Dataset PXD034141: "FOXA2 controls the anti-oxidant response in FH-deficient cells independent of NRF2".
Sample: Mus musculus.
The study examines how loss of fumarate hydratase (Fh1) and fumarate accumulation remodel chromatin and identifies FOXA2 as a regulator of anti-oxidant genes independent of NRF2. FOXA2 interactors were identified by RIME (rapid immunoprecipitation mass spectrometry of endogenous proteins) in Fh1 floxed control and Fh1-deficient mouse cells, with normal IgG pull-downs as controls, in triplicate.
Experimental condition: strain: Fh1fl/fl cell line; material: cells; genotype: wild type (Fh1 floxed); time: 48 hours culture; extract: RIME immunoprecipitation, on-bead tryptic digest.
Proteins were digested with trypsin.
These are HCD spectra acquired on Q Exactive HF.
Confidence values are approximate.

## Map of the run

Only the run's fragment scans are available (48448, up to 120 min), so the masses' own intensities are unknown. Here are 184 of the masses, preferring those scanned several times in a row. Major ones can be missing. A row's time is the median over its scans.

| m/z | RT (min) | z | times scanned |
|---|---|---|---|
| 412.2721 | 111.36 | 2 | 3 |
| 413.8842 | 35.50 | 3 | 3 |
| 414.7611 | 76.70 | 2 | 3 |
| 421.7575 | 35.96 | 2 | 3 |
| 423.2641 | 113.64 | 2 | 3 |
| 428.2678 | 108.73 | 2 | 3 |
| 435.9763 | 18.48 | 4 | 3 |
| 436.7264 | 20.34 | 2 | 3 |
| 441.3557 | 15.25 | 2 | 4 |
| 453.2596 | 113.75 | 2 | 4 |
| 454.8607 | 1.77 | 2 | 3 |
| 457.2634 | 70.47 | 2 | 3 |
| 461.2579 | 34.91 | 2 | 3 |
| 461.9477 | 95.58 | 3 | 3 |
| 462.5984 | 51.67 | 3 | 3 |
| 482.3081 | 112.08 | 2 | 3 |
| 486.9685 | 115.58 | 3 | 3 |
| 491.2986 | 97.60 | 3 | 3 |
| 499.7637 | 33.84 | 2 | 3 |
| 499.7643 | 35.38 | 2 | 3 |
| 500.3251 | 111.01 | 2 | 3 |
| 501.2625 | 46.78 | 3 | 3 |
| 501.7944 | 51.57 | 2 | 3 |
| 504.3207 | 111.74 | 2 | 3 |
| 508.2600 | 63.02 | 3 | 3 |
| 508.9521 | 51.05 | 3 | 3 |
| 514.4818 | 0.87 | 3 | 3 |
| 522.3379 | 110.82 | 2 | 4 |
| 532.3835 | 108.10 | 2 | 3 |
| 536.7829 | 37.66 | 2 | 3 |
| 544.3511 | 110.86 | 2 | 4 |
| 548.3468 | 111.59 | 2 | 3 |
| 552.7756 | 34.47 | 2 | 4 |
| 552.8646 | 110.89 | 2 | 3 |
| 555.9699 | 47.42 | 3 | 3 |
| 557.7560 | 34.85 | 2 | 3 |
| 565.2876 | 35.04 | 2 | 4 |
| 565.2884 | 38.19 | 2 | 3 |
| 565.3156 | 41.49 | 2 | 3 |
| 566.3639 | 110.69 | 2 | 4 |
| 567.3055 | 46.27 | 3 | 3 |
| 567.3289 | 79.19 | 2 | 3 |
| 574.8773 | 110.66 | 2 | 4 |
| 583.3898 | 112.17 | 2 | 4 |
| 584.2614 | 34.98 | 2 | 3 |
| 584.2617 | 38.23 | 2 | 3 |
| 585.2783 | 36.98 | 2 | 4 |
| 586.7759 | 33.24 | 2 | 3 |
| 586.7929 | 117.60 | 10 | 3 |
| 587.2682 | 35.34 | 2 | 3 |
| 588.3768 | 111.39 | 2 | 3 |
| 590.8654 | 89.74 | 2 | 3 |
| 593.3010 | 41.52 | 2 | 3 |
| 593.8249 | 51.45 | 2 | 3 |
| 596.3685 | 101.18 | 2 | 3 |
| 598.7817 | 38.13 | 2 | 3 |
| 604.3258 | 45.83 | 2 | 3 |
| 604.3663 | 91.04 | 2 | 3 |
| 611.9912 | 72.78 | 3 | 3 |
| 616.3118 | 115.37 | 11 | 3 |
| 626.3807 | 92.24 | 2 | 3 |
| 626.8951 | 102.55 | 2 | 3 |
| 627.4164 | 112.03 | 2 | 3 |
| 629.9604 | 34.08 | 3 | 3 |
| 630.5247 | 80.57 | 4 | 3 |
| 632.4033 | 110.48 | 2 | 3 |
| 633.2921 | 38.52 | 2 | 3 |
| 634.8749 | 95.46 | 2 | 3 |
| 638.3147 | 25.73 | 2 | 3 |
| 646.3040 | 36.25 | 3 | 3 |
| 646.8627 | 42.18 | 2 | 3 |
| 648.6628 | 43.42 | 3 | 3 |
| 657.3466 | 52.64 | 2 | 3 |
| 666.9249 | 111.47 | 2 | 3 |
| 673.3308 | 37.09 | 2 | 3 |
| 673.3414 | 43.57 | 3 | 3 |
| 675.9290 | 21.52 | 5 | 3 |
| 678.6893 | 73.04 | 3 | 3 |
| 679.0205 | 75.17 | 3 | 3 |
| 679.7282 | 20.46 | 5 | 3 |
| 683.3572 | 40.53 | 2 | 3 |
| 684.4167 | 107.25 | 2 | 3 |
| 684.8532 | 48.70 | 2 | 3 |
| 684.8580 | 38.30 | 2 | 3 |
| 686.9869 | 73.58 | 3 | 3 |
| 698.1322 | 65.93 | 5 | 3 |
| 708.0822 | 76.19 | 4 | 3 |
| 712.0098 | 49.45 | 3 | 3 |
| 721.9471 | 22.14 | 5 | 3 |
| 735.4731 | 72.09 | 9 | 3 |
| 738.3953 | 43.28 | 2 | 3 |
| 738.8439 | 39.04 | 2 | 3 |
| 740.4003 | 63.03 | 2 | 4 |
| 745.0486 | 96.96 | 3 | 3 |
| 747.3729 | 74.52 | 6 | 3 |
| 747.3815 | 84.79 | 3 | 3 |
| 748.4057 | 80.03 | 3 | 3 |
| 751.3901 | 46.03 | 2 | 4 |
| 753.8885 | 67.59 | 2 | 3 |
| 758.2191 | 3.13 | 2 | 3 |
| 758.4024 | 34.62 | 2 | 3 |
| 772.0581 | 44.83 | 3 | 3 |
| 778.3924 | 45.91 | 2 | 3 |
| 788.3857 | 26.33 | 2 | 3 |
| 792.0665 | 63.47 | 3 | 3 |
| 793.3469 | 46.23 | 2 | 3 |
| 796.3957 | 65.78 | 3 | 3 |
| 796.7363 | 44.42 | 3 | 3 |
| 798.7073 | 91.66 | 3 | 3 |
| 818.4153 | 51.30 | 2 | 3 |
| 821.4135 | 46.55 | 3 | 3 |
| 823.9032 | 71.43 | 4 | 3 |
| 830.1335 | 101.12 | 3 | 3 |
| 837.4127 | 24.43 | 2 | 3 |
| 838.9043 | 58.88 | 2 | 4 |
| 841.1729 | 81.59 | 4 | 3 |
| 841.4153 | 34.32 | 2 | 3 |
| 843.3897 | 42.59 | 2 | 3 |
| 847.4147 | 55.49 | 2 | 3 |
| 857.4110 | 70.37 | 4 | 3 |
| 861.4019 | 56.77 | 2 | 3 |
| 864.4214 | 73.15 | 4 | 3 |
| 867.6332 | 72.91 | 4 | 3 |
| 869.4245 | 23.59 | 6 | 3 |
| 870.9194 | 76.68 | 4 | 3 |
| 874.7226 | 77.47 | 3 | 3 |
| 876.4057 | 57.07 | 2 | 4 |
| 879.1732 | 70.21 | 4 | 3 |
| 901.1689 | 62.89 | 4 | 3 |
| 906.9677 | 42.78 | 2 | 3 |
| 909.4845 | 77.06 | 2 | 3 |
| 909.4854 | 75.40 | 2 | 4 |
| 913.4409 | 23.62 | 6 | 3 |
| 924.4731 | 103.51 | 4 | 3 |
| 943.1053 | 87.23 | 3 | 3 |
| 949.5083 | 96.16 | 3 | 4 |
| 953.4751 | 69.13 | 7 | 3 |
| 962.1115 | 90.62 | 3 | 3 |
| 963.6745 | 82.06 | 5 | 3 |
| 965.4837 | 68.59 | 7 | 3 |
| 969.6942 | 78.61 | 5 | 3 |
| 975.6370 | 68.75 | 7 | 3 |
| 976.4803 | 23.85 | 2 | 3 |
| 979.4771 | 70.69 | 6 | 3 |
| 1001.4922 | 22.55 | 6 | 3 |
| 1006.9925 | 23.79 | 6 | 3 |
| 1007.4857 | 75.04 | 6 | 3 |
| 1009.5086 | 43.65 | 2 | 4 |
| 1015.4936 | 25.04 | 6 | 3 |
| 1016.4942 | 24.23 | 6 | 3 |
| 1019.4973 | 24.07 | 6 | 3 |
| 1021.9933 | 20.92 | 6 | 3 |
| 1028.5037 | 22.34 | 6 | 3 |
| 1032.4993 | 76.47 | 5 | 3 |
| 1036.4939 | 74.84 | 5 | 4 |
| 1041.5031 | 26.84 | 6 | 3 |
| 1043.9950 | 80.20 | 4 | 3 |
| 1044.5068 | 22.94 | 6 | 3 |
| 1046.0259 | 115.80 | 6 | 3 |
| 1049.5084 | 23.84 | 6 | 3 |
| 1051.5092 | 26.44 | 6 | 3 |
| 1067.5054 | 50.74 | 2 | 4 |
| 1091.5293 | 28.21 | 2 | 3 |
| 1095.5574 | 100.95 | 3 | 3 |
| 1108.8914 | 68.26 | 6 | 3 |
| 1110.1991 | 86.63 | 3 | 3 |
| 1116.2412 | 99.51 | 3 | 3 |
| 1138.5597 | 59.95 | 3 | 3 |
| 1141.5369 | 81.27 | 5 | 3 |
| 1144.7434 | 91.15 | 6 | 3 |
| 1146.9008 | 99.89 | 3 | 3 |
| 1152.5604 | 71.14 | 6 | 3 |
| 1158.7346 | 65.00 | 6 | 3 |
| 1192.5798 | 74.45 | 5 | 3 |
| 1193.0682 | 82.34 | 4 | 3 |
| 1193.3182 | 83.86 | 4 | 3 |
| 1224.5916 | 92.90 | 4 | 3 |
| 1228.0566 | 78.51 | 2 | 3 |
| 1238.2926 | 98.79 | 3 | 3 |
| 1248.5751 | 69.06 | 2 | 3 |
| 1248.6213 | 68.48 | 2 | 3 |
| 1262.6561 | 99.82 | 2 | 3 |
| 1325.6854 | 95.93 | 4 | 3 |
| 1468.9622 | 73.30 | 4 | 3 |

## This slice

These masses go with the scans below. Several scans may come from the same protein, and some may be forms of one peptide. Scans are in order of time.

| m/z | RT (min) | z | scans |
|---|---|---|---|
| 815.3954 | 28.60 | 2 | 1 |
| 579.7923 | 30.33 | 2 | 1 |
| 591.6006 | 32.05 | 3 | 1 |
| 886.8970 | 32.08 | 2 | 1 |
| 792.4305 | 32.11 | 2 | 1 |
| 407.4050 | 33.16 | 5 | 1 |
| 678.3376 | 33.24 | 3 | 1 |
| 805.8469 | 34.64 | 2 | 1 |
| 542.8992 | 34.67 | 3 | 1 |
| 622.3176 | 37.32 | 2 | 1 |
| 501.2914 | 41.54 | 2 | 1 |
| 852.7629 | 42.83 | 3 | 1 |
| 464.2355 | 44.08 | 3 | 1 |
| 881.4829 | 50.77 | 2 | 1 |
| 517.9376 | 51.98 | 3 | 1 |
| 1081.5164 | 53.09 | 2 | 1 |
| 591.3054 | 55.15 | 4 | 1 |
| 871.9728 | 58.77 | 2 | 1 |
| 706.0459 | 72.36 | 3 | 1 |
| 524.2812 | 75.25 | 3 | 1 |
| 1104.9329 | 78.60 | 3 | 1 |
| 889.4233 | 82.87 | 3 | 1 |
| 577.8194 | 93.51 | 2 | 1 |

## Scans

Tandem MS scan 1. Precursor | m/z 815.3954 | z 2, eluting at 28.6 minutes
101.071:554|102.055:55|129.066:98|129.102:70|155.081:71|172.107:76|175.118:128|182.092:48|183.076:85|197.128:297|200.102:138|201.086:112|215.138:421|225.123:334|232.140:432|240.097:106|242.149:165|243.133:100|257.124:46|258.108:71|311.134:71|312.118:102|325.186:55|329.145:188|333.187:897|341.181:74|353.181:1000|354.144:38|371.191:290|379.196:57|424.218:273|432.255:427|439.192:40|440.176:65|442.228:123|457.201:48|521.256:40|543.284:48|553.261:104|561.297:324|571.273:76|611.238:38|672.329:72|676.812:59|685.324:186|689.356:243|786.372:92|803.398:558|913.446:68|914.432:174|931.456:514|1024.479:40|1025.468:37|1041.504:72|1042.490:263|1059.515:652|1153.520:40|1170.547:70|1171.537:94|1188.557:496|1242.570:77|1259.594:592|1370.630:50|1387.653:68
Interpreted peaks:
m/z 175.118: y1 +R
m/z 232.140: y2 +G
m/z 333.187: y3 +T
m/z 432.255: y4 +V
m/z 561.297: y5 +E
m/z 689.356: y6 +Q
m/z 803.398: y7 +N
m/z 931.456: y8 +Q
m/z 1059.515: y9 +Q
m/z 1188.557: y10 +E
m/z 1259.594: y11 +A
m/z 1387.653: y12 +Q
m/z 243.133: b2 +EL
m/z 371.191: b3 +Q
m/z 442.228: b4 +A
m/z 571.273: b5 +E
m/z 543.284: y5-H2O
m/z 672.329: y6-NH3
m/z 786.372: y7-NH3
m/z 913.446: y8-H2O
m/z 914.432: y8-NH3
m/z 1041.504: y9-H2O
m/z 1042.490: y9-NH3
m/z 521.256: y9-H2O++
m/z 1170.547: y10-H2O
m/z 1171.537: y10-NH3
m/z 1242.570: y11-NH3
m/z 1370.630: y12-NH3
m/z 685.324: y12-H2O++
m/z 225.123: b2-H2O
m/z 353.181: b3-H2O
m/z 424.218: b4-H2O
m/z 553.261: b5-H2O
m/z 102.055: a1
m/z 215.138: a2
m/z 172.107: internal QA-CO
m/z 183.076: internal AE-H2O
m/z 200.102: internal QA
m/z 201.086: internal AE
m/z 240.097: internal EQ-H2O
m/z 242.149: internal LQ
m/z 257.124: internal QQ
m/z 258.108: internal EQ
m/z 311.134: internal QAE-H2O
m/z 329.145: internal QAE
m/z 457.201: internal QAEQ
m/z 101.071: imm(Q)
Hits:
1. ELQAEQQNQEVTGR	very high

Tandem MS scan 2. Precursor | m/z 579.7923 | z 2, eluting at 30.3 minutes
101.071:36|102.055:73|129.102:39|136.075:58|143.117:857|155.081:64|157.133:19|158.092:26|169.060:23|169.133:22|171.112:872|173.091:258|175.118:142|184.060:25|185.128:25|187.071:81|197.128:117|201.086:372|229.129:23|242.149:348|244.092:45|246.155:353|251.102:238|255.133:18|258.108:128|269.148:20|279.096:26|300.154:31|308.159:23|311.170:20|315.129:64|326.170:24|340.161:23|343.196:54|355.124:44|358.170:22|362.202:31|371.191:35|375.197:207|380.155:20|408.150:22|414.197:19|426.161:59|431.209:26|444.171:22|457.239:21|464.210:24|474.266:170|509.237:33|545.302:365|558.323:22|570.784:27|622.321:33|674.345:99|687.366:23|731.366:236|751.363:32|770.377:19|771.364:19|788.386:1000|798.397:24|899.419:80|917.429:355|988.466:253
Interpreted peaks:
m/z 175.118: y1 +R
m/z 246.155: y2 +A
m/z 375.197: y3 +E
m/z 474.266: y4 +V
m/z 545.302: y5 +A
m/z 674.345: y6 +E
m/z 731.366: y7 +G
m/z 788.386: y8 +G
m/z 917.429: y9 +E
m/z 988.466: y10 +A
m/z 171.112: b2 +GL
m/z 242.149: b3 +A
m/z 371.191: b4 +E
m/z 158.092: y1-NH3
m/z 229.129: y2-NH3
m/z 358.170: y3-NH3
m/z 457.239: y4-NH3
m/z 770.377: y8-H2O
m/z 771.364: y8-NH3
m/z 899.419: y9-H2O
m/z 143.117: a2
m/z 343.196: a4
m/z 570.784: parent-H2O++
m/z 157.133: internal LA-CO
m/z 169.060: internal EG-H2O
m/z 173.091: internal AE-CO
m/z 185.128: internal LA
m/z 187.071: internal EG
m/z 201.086: internal AE
m/z 244.092: internal EGG
m/z 258.108: internal AEG
m/z 300.154: internal EAV
m/z 315.129: internal AEGG
m/z 102.055: imm(E)
Hits:
1. GLAEGGEAVEAR	very high

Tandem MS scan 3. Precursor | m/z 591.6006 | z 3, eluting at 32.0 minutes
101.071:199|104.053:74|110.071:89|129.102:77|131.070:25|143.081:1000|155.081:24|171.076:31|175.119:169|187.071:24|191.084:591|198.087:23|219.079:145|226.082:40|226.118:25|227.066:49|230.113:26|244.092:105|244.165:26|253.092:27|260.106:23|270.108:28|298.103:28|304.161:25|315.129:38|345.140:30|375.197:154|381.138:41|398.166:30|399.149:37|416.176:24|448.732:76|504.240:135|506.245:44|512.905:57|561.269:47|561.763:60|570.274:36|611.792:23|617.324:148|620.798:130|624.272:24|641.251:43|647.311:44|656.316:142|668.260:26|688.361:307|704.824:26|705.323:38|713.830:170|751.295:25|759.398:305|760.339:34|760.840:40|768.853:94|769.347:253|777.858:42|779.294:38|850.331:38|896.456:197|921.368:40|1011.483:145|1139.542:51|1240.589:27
Interpreted peaks:
m/z 175.119: y1 +R
m/z 304.161: y2 +E
m/z 375.197: y3 +A
m/z 504.240: y4 +E
m/z 617.324: y5 +L
m/z 688.361: y6 +A
m/z 759.398: y7 +A
m/z 896.456: y8 +H
m/z 448.732: y8++
m/z 1011.483: y9 +D
m/z 506.245: y9++
m/z 1139.542: y10 +Q
m/z 570.274: y10++
m/z 1240.589: y11 +T
m/z 620.798: y11++
m/z 656.316: y12++ +A
m/z 713.830: y13++ +D
m/z 777.858: y14++ +Q
m/z 219.079: b2 +SM
m/z 561.269: y10-H2O++
m/z 561.763: y10-NH3++
m/z 611.792: y11-H2O++
m/z 647.311: y12-H2O++
m/z 704.824: y13-H2O++
m/z 705.323: y13-NH3++
m/z 768.853: y14-H2O++
m/z 769.347: y14-NH3++
m/z 191.084: a2
m/z 143.081: internal AA
m/z 187.071: internal DA
m/z 230.113: internal TQ
m/z 244.092: internal QD
m/z 253.092: internal DH
m/z 260.106: internal MQ
m/z 315.129: internal QDA
m/z 345.140: internal TQD
m/z 416.176: internal QDAT
m/z 101.071: imm(Q)
m/z 104.053: imm(M)
m/z 110.071: imm(H)
Hits:
1. SMQDATQDHAALEAER	very high

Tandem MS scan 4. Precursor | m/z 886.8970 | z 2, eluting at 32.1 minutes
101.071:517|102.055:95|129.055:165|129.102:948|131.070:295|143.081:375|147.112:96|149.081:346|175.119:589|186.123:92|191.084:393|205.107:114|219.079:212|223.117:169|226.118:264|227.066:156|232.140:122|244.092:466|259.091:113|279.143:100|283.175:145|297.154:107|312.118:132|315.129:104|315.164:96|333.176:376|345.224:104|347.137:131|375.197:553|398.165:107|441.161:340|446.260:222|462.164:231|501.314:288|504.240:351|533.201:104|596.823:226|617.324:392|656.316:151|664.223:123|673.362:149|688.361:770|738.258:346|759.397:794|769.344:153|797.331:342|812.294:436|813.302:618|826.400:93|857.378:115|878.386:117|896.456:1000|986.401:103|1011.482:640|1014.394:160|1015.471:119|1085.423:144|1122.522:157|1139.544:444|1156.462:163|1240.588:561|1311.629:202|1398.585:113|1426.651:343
Same neutral mass as scan 3, at another charge and at about the same time. Recurring here: scan 3's y5, y6, y7, y8, y9, y10, y11 and y12++.
Interpreted peaks:
m/z 175.119: y1 +R
m/z 375.197: y3 +AE
m/z 504.240: y4 +E
m/z 617.324: y5 +L
m/z 688.361: y6 +A
m/z 759.397: y7 +A
m/z 896.456: y8 +H
m/z 1011.482: y9 +D
m/z 1139.544: y10 +Q
m/z 1240.588: y11 +T
m/z 1311.629: y12 +A
m/z 656.316: y12++
m/z 1426.651: y13 +D
m/z 219.079: b2 +SM
m/z 347.137: b3 +Q
m/z 462.164: b4 +D
m/z 533.201: b5 +A
m/z 1014.394: b9
m/z 1085.423: b10 +A
m/z 1156.462: b11 +A
m/z 1398.585: b13 +LE
m/z 1122.522: y10-NH3
m/z 769.344: y14-NH3++
m/z 191.084: a2
m/z 986.401: a9
m/z 878.386: parent-NH3++
m/z 143.081: internal AA
m/z 244.092: internal QD
m/z 315.129: internal QDA
m/z 101.071: imm(Q)
m/z 102.055: imm(E)
Hits:
1. SMQDATQDHAALEAER	very high

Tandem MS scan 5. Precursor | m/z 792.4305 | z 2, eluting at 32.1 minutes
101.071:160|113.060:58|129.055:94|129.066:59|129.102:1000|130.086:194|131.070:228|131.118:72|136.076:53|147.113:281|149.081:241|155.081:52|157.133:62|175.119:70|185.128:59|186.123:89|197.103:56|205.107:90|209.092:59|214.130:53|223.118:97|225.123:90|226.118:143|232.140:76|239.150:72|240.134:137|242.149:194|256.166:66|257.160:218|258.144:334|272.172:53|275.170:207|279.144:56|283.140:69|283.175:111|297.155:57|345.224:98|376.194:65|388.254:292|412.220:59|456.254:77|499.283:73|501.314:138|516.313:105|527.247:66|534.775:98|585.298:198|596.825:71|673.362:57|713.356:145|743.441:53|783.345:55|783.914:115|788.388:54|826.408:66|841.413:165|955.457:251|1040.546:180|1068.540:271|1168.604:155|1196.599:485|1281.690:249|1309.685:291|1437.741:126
Interpreted peaks:
m/z 147.113: y1 +K
m/z 275.170: y2 +Q
m/z 388.254: y3 +L
m/z 516.313: y4 +Q
m/z 743.441: y6 +NL
m/z 214.130: b2 +GR
m/z 456.254: b4 +EL
m/z 585.298: b5 +E
m/z 713.356: b6 +Q
m/z 841.413: b7 +Q
m/z 955.457: b8 +N
m/z 1068.540: b9 +L
m/z 534.775: b9++
m/z 1196.599: b10 +Q
m/z 1309.685: b11 +L
m/z 1437.741: b12 +Q
m/z 129.102: y1-H2O
m/z 130.086: y1-NH3
m/z 257.160: y2-H2O
m/z 258.144: y2-NH3
m/z 499.283: y4-NH3
m/z 197.103: b2-NH3
m/z 1040.546: a9
m/z 1168.604: a10
m/z 1281.690: a11
m/z 783.914: parent-NH3++
m/z 242.149: internal LQ
m/z 101.071: imm(Q)
Hits:
1. GRELEQQNLQLQK	very high

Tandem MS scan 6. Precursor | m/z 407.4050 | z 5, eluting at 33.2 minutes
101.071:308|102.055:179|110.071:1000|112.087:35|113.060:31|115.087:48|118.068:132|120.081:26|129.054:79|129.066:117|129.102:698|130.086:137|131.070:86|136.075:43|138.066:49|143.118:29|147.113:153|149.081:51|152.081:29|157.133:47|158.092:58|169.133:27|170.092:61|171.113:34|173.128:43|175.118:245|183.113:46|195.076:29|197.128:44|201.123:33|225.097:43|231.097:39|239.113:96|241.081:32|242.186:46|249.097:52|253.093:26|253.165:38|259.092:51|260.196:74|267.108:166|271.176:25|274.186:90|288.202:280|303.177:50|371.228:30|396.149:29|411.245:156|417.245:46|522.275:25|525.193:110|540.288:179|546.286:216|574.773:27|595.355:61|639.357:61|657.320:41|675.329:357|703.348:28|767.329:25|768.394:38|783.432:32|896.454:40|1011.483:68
Interpreted peaks:
m/z 175.118: y1 +R
m/z 274.186: y2 +V
m/z 411.245: y3 +H
m/z 540.288: y4 +E
m/z 639.357: y5 +V
m/z 768.394: y6 +E
m/z 896.454: y7 +Q
m/z 1011.483: y8 +D
m/z 574.773: y9++ +H
m/z 703.348: y12++ +VAS
m/z 129.066: b2 +GA
m/z 158.092: y1-NH3
m/z 522.275: y4-H2O
m/z 101.071: a2
m/z 371.228: internal LKE
m/z 102.055: imm(E)
m/z 110.071: imm(H)
m/z 112.087: imm(R-NH3)
Hits:
1. GALKEEVASHDQEVEHVR	very high

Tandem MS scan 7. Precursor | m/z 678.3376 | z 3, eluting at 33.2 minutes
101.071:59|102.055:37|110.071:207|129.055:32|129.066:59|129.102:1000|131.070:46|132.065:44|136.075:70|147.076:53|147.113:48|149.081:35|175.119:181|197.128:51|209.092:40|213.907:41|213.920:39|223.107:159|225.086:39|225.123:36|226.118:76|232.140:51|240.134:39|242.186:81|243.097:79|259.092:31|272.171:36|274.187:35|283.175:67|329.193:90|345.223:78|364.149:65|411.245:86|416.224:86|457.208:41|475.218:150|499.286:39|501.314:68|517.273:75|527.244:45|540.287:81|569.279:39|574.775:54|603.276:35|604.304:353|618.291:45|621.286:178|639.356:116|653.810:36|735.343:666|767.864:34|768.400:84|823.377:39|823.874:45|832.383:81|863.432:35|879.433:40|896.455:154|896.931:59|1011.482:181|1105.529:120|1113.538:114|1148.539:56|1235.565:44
The same neutral mass as scan 6, at another charge and at about the same time. Shared peaks include scan 6's y2, y3, y4, y5, y6, y7, y8 and y9++.
Interpreted peaks:
m/z 175.119: y1 +R
m/z 274.187: y2 +V
m/z 411.245: y3 +H
m/z 540.287: y4 +E
m/z 639.356: y5 +V
m/z 768.400: y6 +E
m/z 896.455: y7 +Q
m/z 1011.482: y8 +D
m/z 1148.539: y9 +H
m/z 574.775: y9++
m/z 1235.565: y10 +S
m/z 618.291: y10++
m/z 653.810: y11++ +A
m/z 767.864: y13++ +EV
m/z 832.383: y14++ +E
m/z 129.066: b2 +GA
m/z 499.286: b5 +LKE
m/z 569.279: b11++
m/z 879.433: y7-NH3
m/z 823.377: y14-H2O++
m/z 823.874: y14-NH3++
m/z 101.071: a2
m/z 102.055: imm(E)
m/z 110.071: imm(H)
Hits:
1. GALKEEVASHDQEVEHVR	very high

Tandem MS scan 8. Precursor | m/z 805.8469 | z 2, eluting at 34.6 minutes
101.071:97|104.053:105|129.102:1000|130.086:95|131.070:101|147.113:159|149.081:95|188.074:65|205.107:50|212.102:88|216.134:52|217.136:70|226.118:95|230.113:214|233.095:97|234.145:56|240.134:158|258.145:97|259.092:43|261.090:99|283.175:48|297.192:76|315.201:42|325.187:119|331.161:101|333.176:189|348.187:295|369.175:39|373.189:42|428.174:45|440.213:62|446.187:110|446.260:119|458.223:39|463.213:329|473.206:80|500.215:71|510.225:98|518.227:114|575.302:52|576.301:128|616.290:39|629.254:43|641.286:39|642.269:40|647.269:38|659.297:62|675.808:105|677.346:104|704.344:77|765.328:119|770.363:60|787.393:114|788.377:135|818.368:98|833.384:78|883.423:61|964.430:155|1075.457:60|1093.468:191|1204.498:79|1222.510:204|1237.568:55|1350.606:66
Interpreted peaks:
m/z 147.113: y1 +K
m/z 333.176: y3 +GE
m/z 446.260: y4 +L
m/z 575.302: y5 +E
m/z 704.344: y6 +E
m/z 833.384: y7 +E
m/z 964.430: y8 +M
m/z 1093.468: y9 +E
m/z 1222.510: y10 +E
m/z 1350.606: y11 +K
m/z 675.808: y11++
m/z 261.090: b2 +ME
m/z 518.227: b4 +KE
m/z 647.269: b5 +E
m/z 129.102: y1-H2O
m/z 130.086: y1-NH3
m/z 258.145: y2-H2O
m/z 1075.457: y9-H2O
m/z 1204.498: y10-H2O
m/z 500.215: b4-H2O
m/z 629.254: b5-H2O
m/z 233.095: a2
m/z 104.053: imm(M)
Hits:
1. MEKEEMEEELGEK	very high

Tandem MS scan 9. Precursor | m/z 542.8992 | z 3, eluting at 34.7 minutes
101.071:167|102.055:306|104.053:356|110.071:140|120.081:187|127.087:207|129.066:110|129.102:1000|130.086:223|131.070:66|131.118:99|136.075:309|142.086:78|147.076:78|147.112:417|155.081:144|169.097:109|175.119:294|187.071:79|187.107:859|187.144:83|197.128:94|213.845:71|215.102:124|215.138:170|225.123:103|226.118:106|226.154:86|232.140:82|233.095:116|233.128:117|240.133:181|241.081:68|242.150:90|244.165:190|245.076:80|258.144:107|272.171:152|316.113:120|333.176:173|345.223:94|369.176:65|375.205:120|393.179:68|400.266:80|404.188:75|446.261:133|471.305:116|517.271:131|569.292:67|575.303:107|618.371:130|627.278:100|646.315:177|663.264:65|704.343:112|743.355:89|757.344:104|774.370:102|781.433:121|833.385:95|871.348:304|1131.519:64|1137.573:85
Compared with scan 8, the neutral mass is about 16.00 Da heavier. Shared peaks include that scan's y1, y3, y4, y5, y6 and y7. Shifted by that mass: that scan's b5 to 663.264.
Interpreted peaks:
m/z 147.112: y1 +K
m/z 333.176: y3 +GE
m/z 446.261: y4 +L
m/z 575.303: y5 +E
m/z 704.343: y6 +E
m/z 833.385: y7 +E
m/z 663.264: b5
m/z 129.102: y1-H2O
m/z 130.086: y1-NH3
m/z 258.144: y2-H2O
m/z 102.055: imm(E)
m/z 104.053: imm(M)
Hits:
1. M[Oxidation]EKEEMEEELGEK	moderate
2. MEKEEM[Oxidation]EEELGEK	very low
The peaks do not settle the modification site.

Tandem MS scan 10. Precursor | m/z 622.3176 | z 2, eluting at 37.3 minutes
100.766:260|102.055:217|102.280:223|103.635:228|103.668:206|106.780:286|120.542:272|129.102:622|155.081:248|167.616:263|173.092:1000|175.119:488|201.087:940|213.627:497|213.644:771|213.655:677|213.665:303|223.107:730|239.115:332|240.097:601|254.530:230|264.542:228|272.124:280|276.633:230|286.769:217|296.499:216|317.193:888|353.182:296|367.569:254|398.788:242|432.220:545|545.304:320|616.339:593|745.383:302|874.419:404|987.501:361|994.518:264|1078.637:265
Interpreted peaks:
m/z 175.119: y1 +R
m/z 317.193: y3 +AA
m/z 432.220: y4 +N[Deamidated]
m/z 545.304: y5 +L
m/z 616.339: y6 +A
m/z 745.383: y7 +E
m/z 874.419: y8 +E
m/z 987.501: y9 +L
m/z 239.115: b2-H2O
m/z 240.097: b2-NH3
m/z 353.182: b3-NH3
m/z 102.055: imm(E)
Hits:
1. QQLEEALN[Deamidated]AAR	very high

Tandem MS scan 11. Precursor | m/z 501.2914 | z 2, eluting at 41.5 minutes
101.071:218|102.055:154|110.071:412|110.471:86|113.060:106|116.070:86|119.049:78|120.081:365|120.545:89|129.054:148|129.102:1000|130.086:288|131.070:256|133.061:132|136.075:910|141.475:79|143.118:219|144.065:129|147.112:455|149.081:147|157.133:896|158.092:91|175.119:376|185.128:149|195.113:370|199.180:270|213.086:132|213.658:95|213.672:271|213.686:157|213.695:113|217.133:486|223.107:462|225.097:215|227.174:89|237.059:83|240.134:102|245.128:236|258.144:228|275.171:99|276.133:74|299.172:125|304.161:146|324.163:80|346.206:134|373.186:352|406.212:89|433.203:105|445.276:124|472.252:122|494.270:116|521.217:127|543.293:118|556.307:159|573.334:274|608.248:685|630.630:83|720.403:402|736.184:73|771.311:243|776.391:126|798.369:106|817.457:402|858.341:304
Interpreted peaks:
m/z 147.112: y1 +K
m/z 275.171: y2 +Q
m/z 346.206: y3 +A
m/z 445.276: y4 +V
m/z 573.334: y5 +Q
m/z 720.403: y6 +F
m/z 817.457: y7 +P
m/z 185.128: b2 +AI
m/z 129.102: y1-H2O
m/z 130.086: y1-NH3
m/z 258.144: y2-NH3
m/z 556.307: y5-NH3
m/z 157.133: a2
m/z 299.172: internal QVA
m/z 373.186: internal PFQ
m/z 472.252: internal PFQV
m/z 543.293: internal PFQVA
m/z 101.071: imm(Q)
m/z 120.081: imm(F)
Hits:
1. AIPFQVAQK	very high

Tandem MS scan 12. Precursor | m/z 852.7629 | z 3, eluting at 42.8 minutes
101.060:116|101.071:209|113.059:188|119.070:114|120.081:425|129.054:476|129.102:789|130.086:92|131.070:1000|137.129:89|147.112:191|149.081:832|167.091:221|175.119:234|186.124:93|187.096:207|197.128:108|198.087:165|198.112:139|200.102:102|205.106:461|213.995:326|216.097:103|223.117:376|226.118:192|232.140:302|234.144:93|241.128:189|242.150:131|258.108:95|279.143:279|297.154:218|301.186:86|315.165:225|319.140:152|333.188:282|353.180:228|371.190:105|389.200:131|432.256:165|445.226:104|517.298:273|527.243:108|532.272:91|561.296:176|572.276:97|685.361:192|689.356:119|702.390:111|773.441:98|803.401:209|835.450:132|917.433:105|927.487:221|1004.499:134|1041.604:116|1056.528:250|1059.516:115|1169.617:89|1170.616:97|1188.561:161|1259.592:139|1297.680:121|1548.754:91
Relative to scan 1, this peptide measures about 926.49 Da heavier. The peaks in common include scan 1's y3, y4, y5, y6, y7, y9, y10 and y11. Shifted by that mass: scan 1's b2 to 1169.617 (b9 here), b3 to 1297.680 (b10 here).
Interpreted peaks:
m/z 175.119: y1 +R
m/z 232.140: y2 +G
m/z 333.188: y3 +T
m/z 432.256: y4 +V
m/z 561.296: y5 +E
m/z 689.356: y6 +Q
m/z 803.401: y7 +N
m/z 1059.516: y9 +QQ
m/z 1188.561: y10 +E
m/z 1259.592: y11 +A
m/z 572.276: b5
m/z 685.361: b6 +L
m/z 927.487: b7 +K[GG]
m/z 1056.528: b8 +E
m/z 1169.617: b9 +L
m/z 1297.680: b10 +Q
m/z 241.128: b2-NH3
m/z 353.180: internal ELQ-H2O
m/z 371.190: internal ELQ
m/z 101.071: imm(Q)
m/z 1170.616: b9 iso1
Hits:
1. RTQGELK[GG]ELQAEQQNQEVTGR	high

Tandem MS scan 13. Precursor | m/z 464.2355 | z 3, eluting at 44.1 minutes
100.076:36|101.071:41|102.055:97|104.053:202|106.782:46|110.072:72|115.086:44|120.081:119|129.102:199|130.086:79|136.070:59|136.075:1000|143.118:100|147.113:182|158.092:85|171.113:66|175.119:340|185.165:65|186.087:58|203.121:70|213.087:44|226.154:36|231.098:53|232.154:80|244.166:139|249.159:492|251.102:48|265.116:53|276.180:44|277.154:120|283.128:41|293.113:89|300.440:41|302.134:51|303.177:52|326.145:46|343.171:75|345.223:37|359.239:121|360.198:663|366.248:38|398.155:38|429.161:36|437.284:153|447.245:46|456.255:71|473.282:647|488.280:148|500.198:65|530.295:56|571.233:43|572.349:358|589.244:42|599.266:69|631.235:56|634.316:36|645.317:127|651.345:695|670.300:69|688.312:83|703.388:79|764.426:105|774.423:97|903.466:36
Interpreted peaks:
m/z 175.119: y1 +R
m/z 303.177: y2 +Q
m/z 360.198: y3 +G
m/z 473.282: y4 +L
m/z 572.349: y5 +V
m/z 703.388: y6 +M
m/z 774.423: y7 +A
m/z 903.466: y8 +E
m/z 171.113: b2 +VA
m/z 688.312: b7
m/z 158.092: y1-NH3
m/z 343.171: y3-NH3
m/z 456.255: y4-NH3
m/z 599.266: b6-H2O
m/z 670.300: b7-H2O
m/z 143.118: a2
m/z 302.134: internal TEA
m/z 101.071: imm(Q)
m/z 102.055: imm(E)
m/z 104.053: imm(M)
Hits:
1. VASETEAMVLGQR	very high
Further peaks fit a co-eluting peptide: YLYEIAR/2 at m/z 464.25, with b2 277.154, y3 359.239, y4 488.280, y5 651.345, y6 764.426

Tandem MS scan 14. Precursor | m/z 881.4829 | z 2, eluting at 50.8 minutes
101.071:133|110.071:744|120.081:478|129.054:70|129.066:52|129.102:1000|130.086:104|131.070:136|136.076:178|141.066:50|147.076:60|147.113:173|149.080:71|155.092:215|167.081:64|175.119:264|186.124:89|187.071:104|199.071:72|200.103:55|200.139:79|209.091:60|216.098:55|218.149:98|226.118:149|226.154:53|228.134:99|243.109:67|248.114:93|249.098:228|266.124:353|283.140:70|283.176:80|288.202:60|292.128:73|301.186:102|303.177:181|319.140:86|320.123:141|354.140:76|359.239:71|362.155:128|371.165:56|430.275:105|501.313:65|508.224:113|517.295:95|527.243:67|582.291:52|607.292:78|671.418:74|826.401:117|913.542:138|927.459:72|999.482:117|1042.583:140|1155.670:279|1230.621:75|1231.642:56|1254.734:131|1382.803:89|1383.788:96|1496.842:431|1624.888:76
Interpreted peaks:
m/z 175.119: y1 +R
m/z 288.202: y2 +L
m/z 359.239: y3 +A
m/z 430.275: y4 +A
m/z 671.418: y6 +QL
m/z 913.542: y7 +K[Glutaryl]
m/z 1042.583: y8 +E
m/z 1155.670: y9 +L
m/z 1254.734: y10 +V
m/z 1382.803: y11 +Q
m/z 1496.842: y12 +N
m/z 1624.888: y13 +Q
m/z 266.124: b2 +HQ
m/z 508.224: b4 +NQ
m/z 607.292: b5 +V
m/z 248.114: b2-H2O
m/z 249.098: b2-NH3
m/z 362.155: b3-H2O
m/z 371.165: internal QNQ
m/z 101.071: imm(Q)
m/z 110.071: imm(H)
Hits:
1. HQNQVLEK[Glutaryl]QLAALR	high

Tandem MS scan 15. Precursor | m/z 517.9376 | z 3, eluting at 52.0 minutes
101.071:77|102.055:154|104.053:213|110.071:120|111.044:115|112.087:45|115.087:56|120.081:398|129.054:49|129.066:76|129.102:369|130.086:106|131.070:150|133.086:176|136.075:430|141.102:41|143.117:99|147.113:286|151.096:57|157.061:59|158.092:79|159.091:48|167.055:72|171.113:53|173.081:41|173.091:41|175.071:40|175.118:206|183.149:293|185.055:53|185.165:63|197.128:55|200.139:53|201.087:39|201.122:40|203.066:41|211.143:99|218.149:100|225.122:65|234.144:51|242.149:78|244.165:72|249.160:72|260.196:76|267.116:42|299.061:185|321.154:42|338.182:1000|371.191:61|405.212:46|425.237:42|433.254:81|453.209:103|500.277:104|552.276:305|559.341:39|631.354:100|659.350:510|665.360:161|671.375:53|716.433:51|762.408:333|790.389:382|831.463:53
Interpreted peaks:
m/z 175.118: y1 +R
m/z 338.182: y2 +Y
m/z 453.209: y3 +D
m/z 552.276: y4 +V
m/z 665.360: y5 +I
m/z 762.408: y6 +P
m/z 433.254: b3 +YIR
m/z 659.350: b5 +PE
m/z 790.389: b6 +M
m/z 158.092: y1-NH3
m/z 321.154: y2-NH3
m/z 249.160: a2
m/z 631.354: a5
m/z 183.149: internal PI-CO
m/z 211.143: internal PI
m/z 425.237: internal PIVD
m/z 102.055: imm(E)
m/z 104.053: imm(M)
m/z 112.087: imm(R-NH3)
m/z 136.075: imm(Y)
Hits:
1. YIRPEMPIVDYR	very high

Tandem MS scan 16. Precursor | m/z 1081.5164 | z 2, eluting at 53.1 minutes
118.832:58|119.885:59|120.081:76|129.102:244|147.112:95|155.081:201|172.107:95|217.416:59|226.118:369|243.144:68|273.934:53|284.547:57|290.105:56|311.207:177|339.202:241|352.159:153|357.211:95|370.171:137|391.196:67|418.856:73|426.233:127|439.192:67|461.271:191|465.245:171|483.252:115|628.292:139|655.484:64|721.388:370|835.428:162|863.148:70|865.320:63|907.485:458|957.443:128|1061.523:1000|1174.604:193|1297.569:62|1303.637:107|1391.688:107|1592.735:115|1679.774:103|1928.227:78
Interpreted peaks:
m/z 147.112: y1 +K
m/z 461.271: y4 +SQV
m/z 721.388: y6 +PY
m/z 835.428: y7 +N
m/z 1061.523: y9 +PE
m/z 1174.604: y10 +L
m/z 1303.637: y11 +E
m/z 1592.735: y14 +SDS
m/z 1679.774: y15 +S
m/z 370.171: b5
m/z 483.252: b6 +L
m/z 129.102: y1-H2O
m/z 357.211: y3-NH3
m/z 352.159: b5-H2O
m/z 465.245: b6-H2O
m/z 155.081: internal PG
m/z 226.118: internal PGA
m/z 339.202: internal PGAL
m/z 426.233: internal PGALS
Hits:
1. GSPGALSSDSELPENPYSQVK	very high

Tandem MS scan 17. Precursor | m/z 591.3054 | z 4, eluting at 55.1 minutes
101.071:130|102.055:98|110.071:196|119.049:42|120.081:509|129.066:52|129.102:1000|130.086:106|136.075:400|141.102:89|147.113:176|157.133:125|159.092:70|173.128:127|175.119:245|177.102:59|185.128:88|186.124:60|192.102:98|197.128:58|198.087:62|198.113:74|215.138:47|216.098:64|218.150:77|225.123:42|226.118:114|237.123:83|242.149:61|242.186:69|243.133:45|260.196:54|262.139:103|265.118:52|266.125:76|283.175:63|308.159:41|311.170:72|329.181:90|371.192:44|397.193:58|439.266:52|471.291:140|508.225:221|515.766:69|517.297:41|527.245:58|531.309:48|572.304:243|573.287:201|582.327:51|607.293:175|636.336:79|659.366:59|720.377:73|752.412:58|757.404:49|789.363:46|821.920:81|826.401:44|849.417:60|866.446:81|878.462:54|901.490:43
Against scan 14, this peptide measures about 600.24 Da heavier. Recurring here: that scan's b2, b4, b5 and y1.
Interpreted peaks:
m/z 175.119: y1 +R
m/z 515.766: y9++
m/z 572.304: y10++ +L
m/z 636.336: y11++ +Q
m/z 757.404: y12++ +K[Glutaryl]
m/z 821.920: y13++ +E
m/z 878.462: y14++ +L
m/z 266.125: b2 +HQ
m/z 508.225: b4 +NQ
m/z 607.293: b5 +V
m/z 720.377: b6 +L
m/z 849.417: b7 +E
m/z 101.071: imm(Q)
m/z 102.055: imm(E)
m/z 110.071: imm(H)
Hits:
1. HQNQVLEK[Glutaryl]QLAALREEADR	high

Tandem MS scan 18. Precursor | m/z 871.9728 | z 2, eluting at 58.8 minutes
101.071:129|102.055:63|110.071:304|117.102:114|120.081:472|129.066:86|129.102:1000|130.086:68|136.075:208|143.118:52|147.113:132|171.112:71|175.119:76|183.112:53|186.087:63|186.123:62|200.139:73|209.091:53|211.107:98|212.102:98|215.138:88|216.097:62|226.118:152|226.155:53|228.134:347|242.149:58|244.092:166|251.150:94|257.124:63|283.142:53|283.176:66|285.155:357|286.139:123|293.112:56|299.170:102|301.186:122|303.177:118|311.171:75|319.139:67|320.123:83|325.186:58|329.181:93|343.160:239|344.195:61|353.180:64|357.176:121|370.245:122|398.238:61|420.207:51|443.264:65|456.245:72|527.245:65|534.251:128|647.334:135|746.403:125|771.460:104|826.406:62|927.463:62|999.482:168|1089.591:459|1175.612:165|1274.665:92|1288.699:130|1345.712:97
Interpreted peaks:
m/z 147.113: y1 +K
m/z 420.207: y4 +SGE
m/z 534.251: y5 +N
m/z 647.334: y6 +L
m/z 746.403: y7 +V
m/z 1089.591: y10 +PFV
m/z 1274.665: y12 +GQ
m/z 1345.712: y13 +A
m/z 228.134: b2 +VQ
m/z 285.155: b3 +G
m/z 398.238: b4 +I
m/z 129.102: y1-H2O
m/z 130.086: y1-NH3
m/z 211.107: b2-NH3
m/z 200.139: a2
m/z 370.245: a4
m/z 242.149: internal GIA
m/z 257.124: internal AGQ
m/z 299.170: internal QGI
m/z 344.195: internal PFV
m/z 443.264: internal PFVV
m/z 101.071: imm(Q)
m/z 102.055: imm(E)
m/z 120.081: imm(F)
Hits:
1. VQGIAGQPFVVLNSGEK	very high

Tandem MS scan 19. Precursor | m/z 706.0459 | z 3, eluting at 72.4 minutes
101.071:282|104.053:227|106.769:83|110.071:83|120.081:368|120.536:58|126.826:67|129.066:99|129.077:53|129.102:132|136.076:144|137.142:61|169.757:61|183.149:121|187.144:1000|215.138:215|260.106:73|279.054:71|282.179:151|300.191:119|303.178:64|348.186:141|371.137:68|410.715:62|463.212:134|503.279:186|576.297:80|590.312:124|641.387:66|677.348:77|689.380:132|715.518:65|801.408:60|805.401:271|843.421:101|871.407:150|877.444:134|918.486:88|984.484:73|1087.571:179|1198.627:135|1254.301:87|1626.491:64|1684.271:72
Interpreted peaks:
m/z 503.279: y5
m/z 590.312: y6 +S
m/z 689.380: y7 +V
m/z 410.715: y8++ +M
m/z 877.444: y9 +G
m/z 1087.571: y11 +PL
m/z 300.191: b3 +VSL
m/z 641.387: b6 +VLE
m/z 129.102: y1-H2O
m/z 1198.627: y12-NH3
m/z 282.179: b3-H2O
m/z 101.071: imm(Q)
m/z 104.053: imm(M)
Hits:
1. VSLVLEQMQPLGMVSPASTK as its M+1 isotope	high

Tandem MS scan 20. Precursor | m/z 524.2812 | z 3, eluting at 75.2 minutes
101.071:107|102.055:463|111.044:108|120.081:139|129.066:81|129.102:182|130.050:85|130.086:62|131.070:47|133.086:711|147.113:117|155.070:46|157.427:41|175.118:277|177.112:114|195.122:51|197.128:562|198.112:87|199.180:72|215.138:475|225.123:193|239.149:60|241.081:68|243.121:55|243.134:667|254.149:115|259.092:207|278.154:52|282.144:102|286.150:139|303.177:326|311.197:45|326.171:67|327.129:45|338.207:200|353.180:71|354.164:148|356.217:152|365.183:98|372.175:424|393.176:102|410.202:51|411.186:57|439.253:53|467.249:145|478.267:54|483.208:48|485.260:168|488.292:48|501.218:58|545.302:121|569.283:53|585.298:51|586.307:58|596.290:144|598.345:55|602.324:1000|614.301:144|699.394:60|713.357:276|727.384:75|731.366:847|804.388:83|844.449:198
Interpreted peaks:
m/z 175.118: y1 +R
m/z 303.177: y2 +Q
m/z 545.302: y3 +K[Glutaryl]
m/z 602.324: y4 +G
m/z 731.366: y5 +E
m/z 844.449: y6 +L
m/z 243.134: b2 +EL
m/z 356.217: b3 +L
m/z 485.260: b4 +E
m/z 614.301: b5 +E
m/z 727.384: b6 +L
m/z 286.150: y2-NH3
m/z 585.298: y4-NH3
m/z 713.357: y5-H2O
m/z 225.123: b2-H2O
m/z 338.207: b3-H2O
m/z 467.249: b4-H2O
m/z 596.290: b5-H2O
m/z 102.055: a1
m/z 215.138: a2
m/z 586.307: a5
m/z 699.394: a6
m/z 241.081: internal EE-H2O
m/z 259.092: internal EE
m/z 354.164: internal LEE-H2O
m/z 372.175: internal LEE
m/z 101.071: imm(Q)
Hits:
1. ELLEELLEGK[Glutaryl]QR	high

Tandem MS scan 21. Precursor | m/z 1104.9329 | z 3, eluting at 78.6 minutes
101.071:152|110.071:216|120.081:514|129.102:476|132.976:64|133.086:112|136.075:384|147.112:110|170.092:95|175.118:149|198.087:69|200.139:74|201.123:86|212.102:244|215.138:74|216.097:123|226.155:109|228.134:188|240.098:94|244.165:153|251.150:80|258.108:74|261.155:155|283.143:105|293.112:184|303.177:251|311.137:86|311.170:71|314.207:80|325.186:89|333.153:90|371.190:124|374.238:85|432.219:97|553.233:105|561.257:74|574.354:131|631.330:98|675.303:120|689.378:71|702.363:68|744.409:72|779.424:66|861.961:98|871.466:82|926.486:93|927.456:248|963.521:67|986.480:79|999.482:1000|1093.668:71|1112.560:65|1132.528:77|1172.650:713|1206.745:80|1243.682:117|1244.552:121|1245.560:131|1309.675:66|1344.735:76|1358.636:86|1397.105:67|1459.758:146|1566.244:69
Interpreted peaks:
m/z 147.112: y1 +K
m/z 261.155: y2 +N
m/z 374.238: y3 +I
m/z 244.165: y4++ +L
m/z 574.354: y5 +S
m/z 689.378: y6 +D
m/z 1172.650: y11
m/z 1243.682: y12 +A
m/z 1344.735: y13 +T
m/z 1459.758: y14 +D
m/z 631.330: b6
m/z 744.409: b7 +L
m/z 129.102: y1-H2O
m/z 258.108: b3-H2O
m/z 371.190: b4-H2O
m/z 861.961: b17-H2O++
m/z 314.207: internal SLL
Hits:
1. STSLLELAPKPTSSINTIDTAPLSSVDSLINK	high

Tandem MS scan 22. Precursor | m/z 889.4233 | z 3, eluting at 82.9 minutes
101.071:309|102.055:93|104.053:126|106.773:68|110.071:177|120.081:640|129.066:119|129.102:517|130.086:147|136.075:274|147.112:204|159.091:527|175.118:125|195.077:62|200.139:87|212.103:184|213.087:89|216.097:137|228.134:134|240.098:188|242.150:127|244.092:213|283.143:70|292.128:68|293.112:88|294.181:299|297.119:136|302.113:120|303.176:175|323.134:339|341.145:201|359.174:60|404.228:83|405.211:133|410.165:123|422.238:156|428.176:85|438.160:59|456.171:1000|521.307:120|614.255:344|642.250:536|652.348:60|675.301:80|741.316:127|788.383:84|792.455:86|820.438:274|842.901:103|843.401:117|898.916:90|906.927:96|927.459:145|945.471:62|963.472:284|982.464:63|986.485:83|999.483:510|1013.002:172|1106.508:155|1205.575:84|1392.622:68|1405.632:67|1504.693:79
Interpreted peaks:
m/z 147.112: y1 +K
m/z 294.181: y2 +F
m/z 422.238: y3 +Q
m/z 521.307: y4 +V
m/z 652.348: y5 +M
m/z 820.438: y7 +PA
m/z 842.901: y14++
m/z 906.927: y15++ +Q
m/z 963.472: y16++ +L
m/z 1013.002: y17++ +V
m/z 213.087: b2 +[Gln->pyro-Glu]-QT
m/z 341.145: b3 +Q
m/z 456.171: b4 +D
m/z 642.250: b5 +W
m/z 741.316: b6 +V
m/z 982.464: b8 +LQ
m/z 129.102: y1-H2O
m/z 130.086: y1-NH3
m/z 404.228: y3-H2O
m/z 405.211: y3-NH3
m/z 195.077: b2-H2O
m/z 323.134: b3-H2O
m/z 438.160: b4-H2O
m/z 428.176: a4
m/z 614.255: a5
m/z 200.139: internal VQ-CO
m/z 216.097: internal QS
m/z 228.134: internal VQ
m/z 242.150: internal LQ
m/z 244.092: internal QD
m/z 302.113: internal DW
m/z 359.174: internal MVQ
m/z 101.071: imm(Q)
m/z 102.055: imm(E)
m/z 104.053: imm(M)
m/z 120.081: imm(F)
m/z 159.091: imm(W)
m/z 843.401: y14++ iso1
Hits:
1. [Gln->pyro-Glu]-QTQDWVLQSFEETRDPAMVQFK	very high

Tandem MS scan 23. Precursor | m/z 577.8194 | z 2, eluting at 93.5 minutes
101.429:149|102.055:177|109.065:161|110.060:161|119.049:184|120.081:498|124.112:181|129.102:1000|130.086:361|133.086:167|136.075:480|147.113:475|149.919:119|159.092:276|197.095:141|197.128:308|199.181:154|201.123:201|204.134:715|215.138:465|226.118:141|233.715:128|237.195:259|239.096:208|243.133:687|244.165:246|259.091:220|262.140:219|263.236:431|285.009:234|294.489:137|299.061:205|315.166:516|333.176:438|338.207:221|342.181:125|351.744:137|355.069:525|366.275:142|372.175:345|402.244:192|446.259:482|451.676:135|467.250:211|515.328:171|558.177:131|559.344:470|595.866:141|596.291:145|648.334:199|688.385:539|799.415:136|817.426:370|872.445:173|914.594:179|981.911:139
Interpreted peaks:
m/z 147.113: y1 +K
m/z 204.134: y2 +G
m/z 333.176: y3 +E
m/z 446.259: y4 +L
m/z 559.344: y5 +L
m/z 688.385: y6 +E
m/z 799.415: y7 +E[Dehydrated]
m/z 243.133: b2 +EL
m/z 467.250: b4 +LE[Dehydrated]
m/z 596.291: b5 +E
m/z 129.102: y1-H2O
m/z 130.086: y1-NH3
m/z 315.166: y3-H2O
m/z 338.207: b3-H2O
m/z 102.055: a1
m/z 215.138: a2
Hits:
1. ELLE[Dehydrated]ELLEGK	low
2. E[Dehydrated]LLEELLEGK	very low
The peaks do not settle the modification site.

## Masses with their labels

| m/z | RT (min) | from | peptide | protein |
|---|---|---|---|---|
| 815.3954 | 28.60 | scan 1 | ELQAEQQNQEVTGR | Cgn |
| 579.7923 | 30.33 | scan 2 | GLAEGGEAVEAR | Cgn |
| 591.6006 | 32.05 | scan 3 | SMQDATQDHAALEAER | Cgn |
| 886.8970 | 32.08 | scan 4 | SMQDATQDHAALEAER | Cgn |
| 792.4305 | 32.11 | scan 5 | GRELEQQNLQLQK | Cgn |
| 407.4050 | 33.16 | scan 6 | GALKEEVASHDQEVEHVR | Cgn |
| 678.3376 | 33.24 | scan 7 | GALKEEVASHDQEVEHVR | Cgn |
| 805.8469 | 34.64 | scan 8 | MEKEEMEEELGEK | Cgn |
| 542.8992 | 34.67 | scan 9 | M[Oxidation]EKEEMEEELGEK (site uncertain) | Cgn |
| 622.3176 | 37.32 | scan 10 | QQLEEALN[Deamidated]AAR | a variant or close relative of Cgn |
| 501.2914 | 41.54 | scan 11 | AIPFQVAQK | Aen |
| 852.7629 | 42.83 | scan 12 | RTQGELK[GG]ELQAEQQNQEVTGR | Cgn |
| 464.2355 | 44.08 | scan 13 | VASETEAMVLGQR | a variant or close relative of Cgn |
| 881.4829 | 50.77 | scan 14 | HQNQVLEK[Glutaryl]QLAALR | a variant or close relative of Cgn |
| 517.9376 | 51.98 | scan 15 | YIRPEMPIVDYR | Aen |
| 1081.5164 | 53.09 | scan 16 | GSPGALSSDSELPENPYSQVK | Cgn |
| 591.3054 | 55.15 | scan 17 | HQNQVLEK[Glutaryl]QLAALREEADR | a variant or close relative of Cgn |
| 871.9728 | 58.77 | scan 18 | VQGIAGQPFVVLNSGEK | Cgn |
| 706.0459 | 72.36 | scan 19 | VSLVLEQMQPLGMVSPASTK as its M+1 isotope | Cgn |
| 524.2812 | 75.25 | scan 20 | ELLEELLEGK[Glutaryl]QR | Cgn |
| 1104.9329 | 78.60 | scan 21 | STSLLELAPKPTSSINTIDTAPLSSVDSLINK | Cgn |
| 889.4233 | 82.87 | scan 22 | [Gln->pyro-Glu]-QTQDWVLQSFEETRDPAMVQFK | Cgn |
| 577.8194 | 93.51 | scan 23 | ELLE[Dehydrated]ELLEGK (only a guess) | Cgn, if the peptide is right |

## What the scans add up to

- Scans 1, 2, 3, 4, 5, 6, 7, 8, 9, 10, 12, 13, 14, 16, 17, 18, 19, 20, 21 and 22: 17 peptides of Cingulin (Cgn, P59242) or of its close relatives. Scan 23 may belong here too.
- Scans 11 and 15: 2 peptides of Apoptosis-enhancing nuclease (Aen, Q9CZI9). These scans cover residues 145-156 and 170-178 of its 336 residues.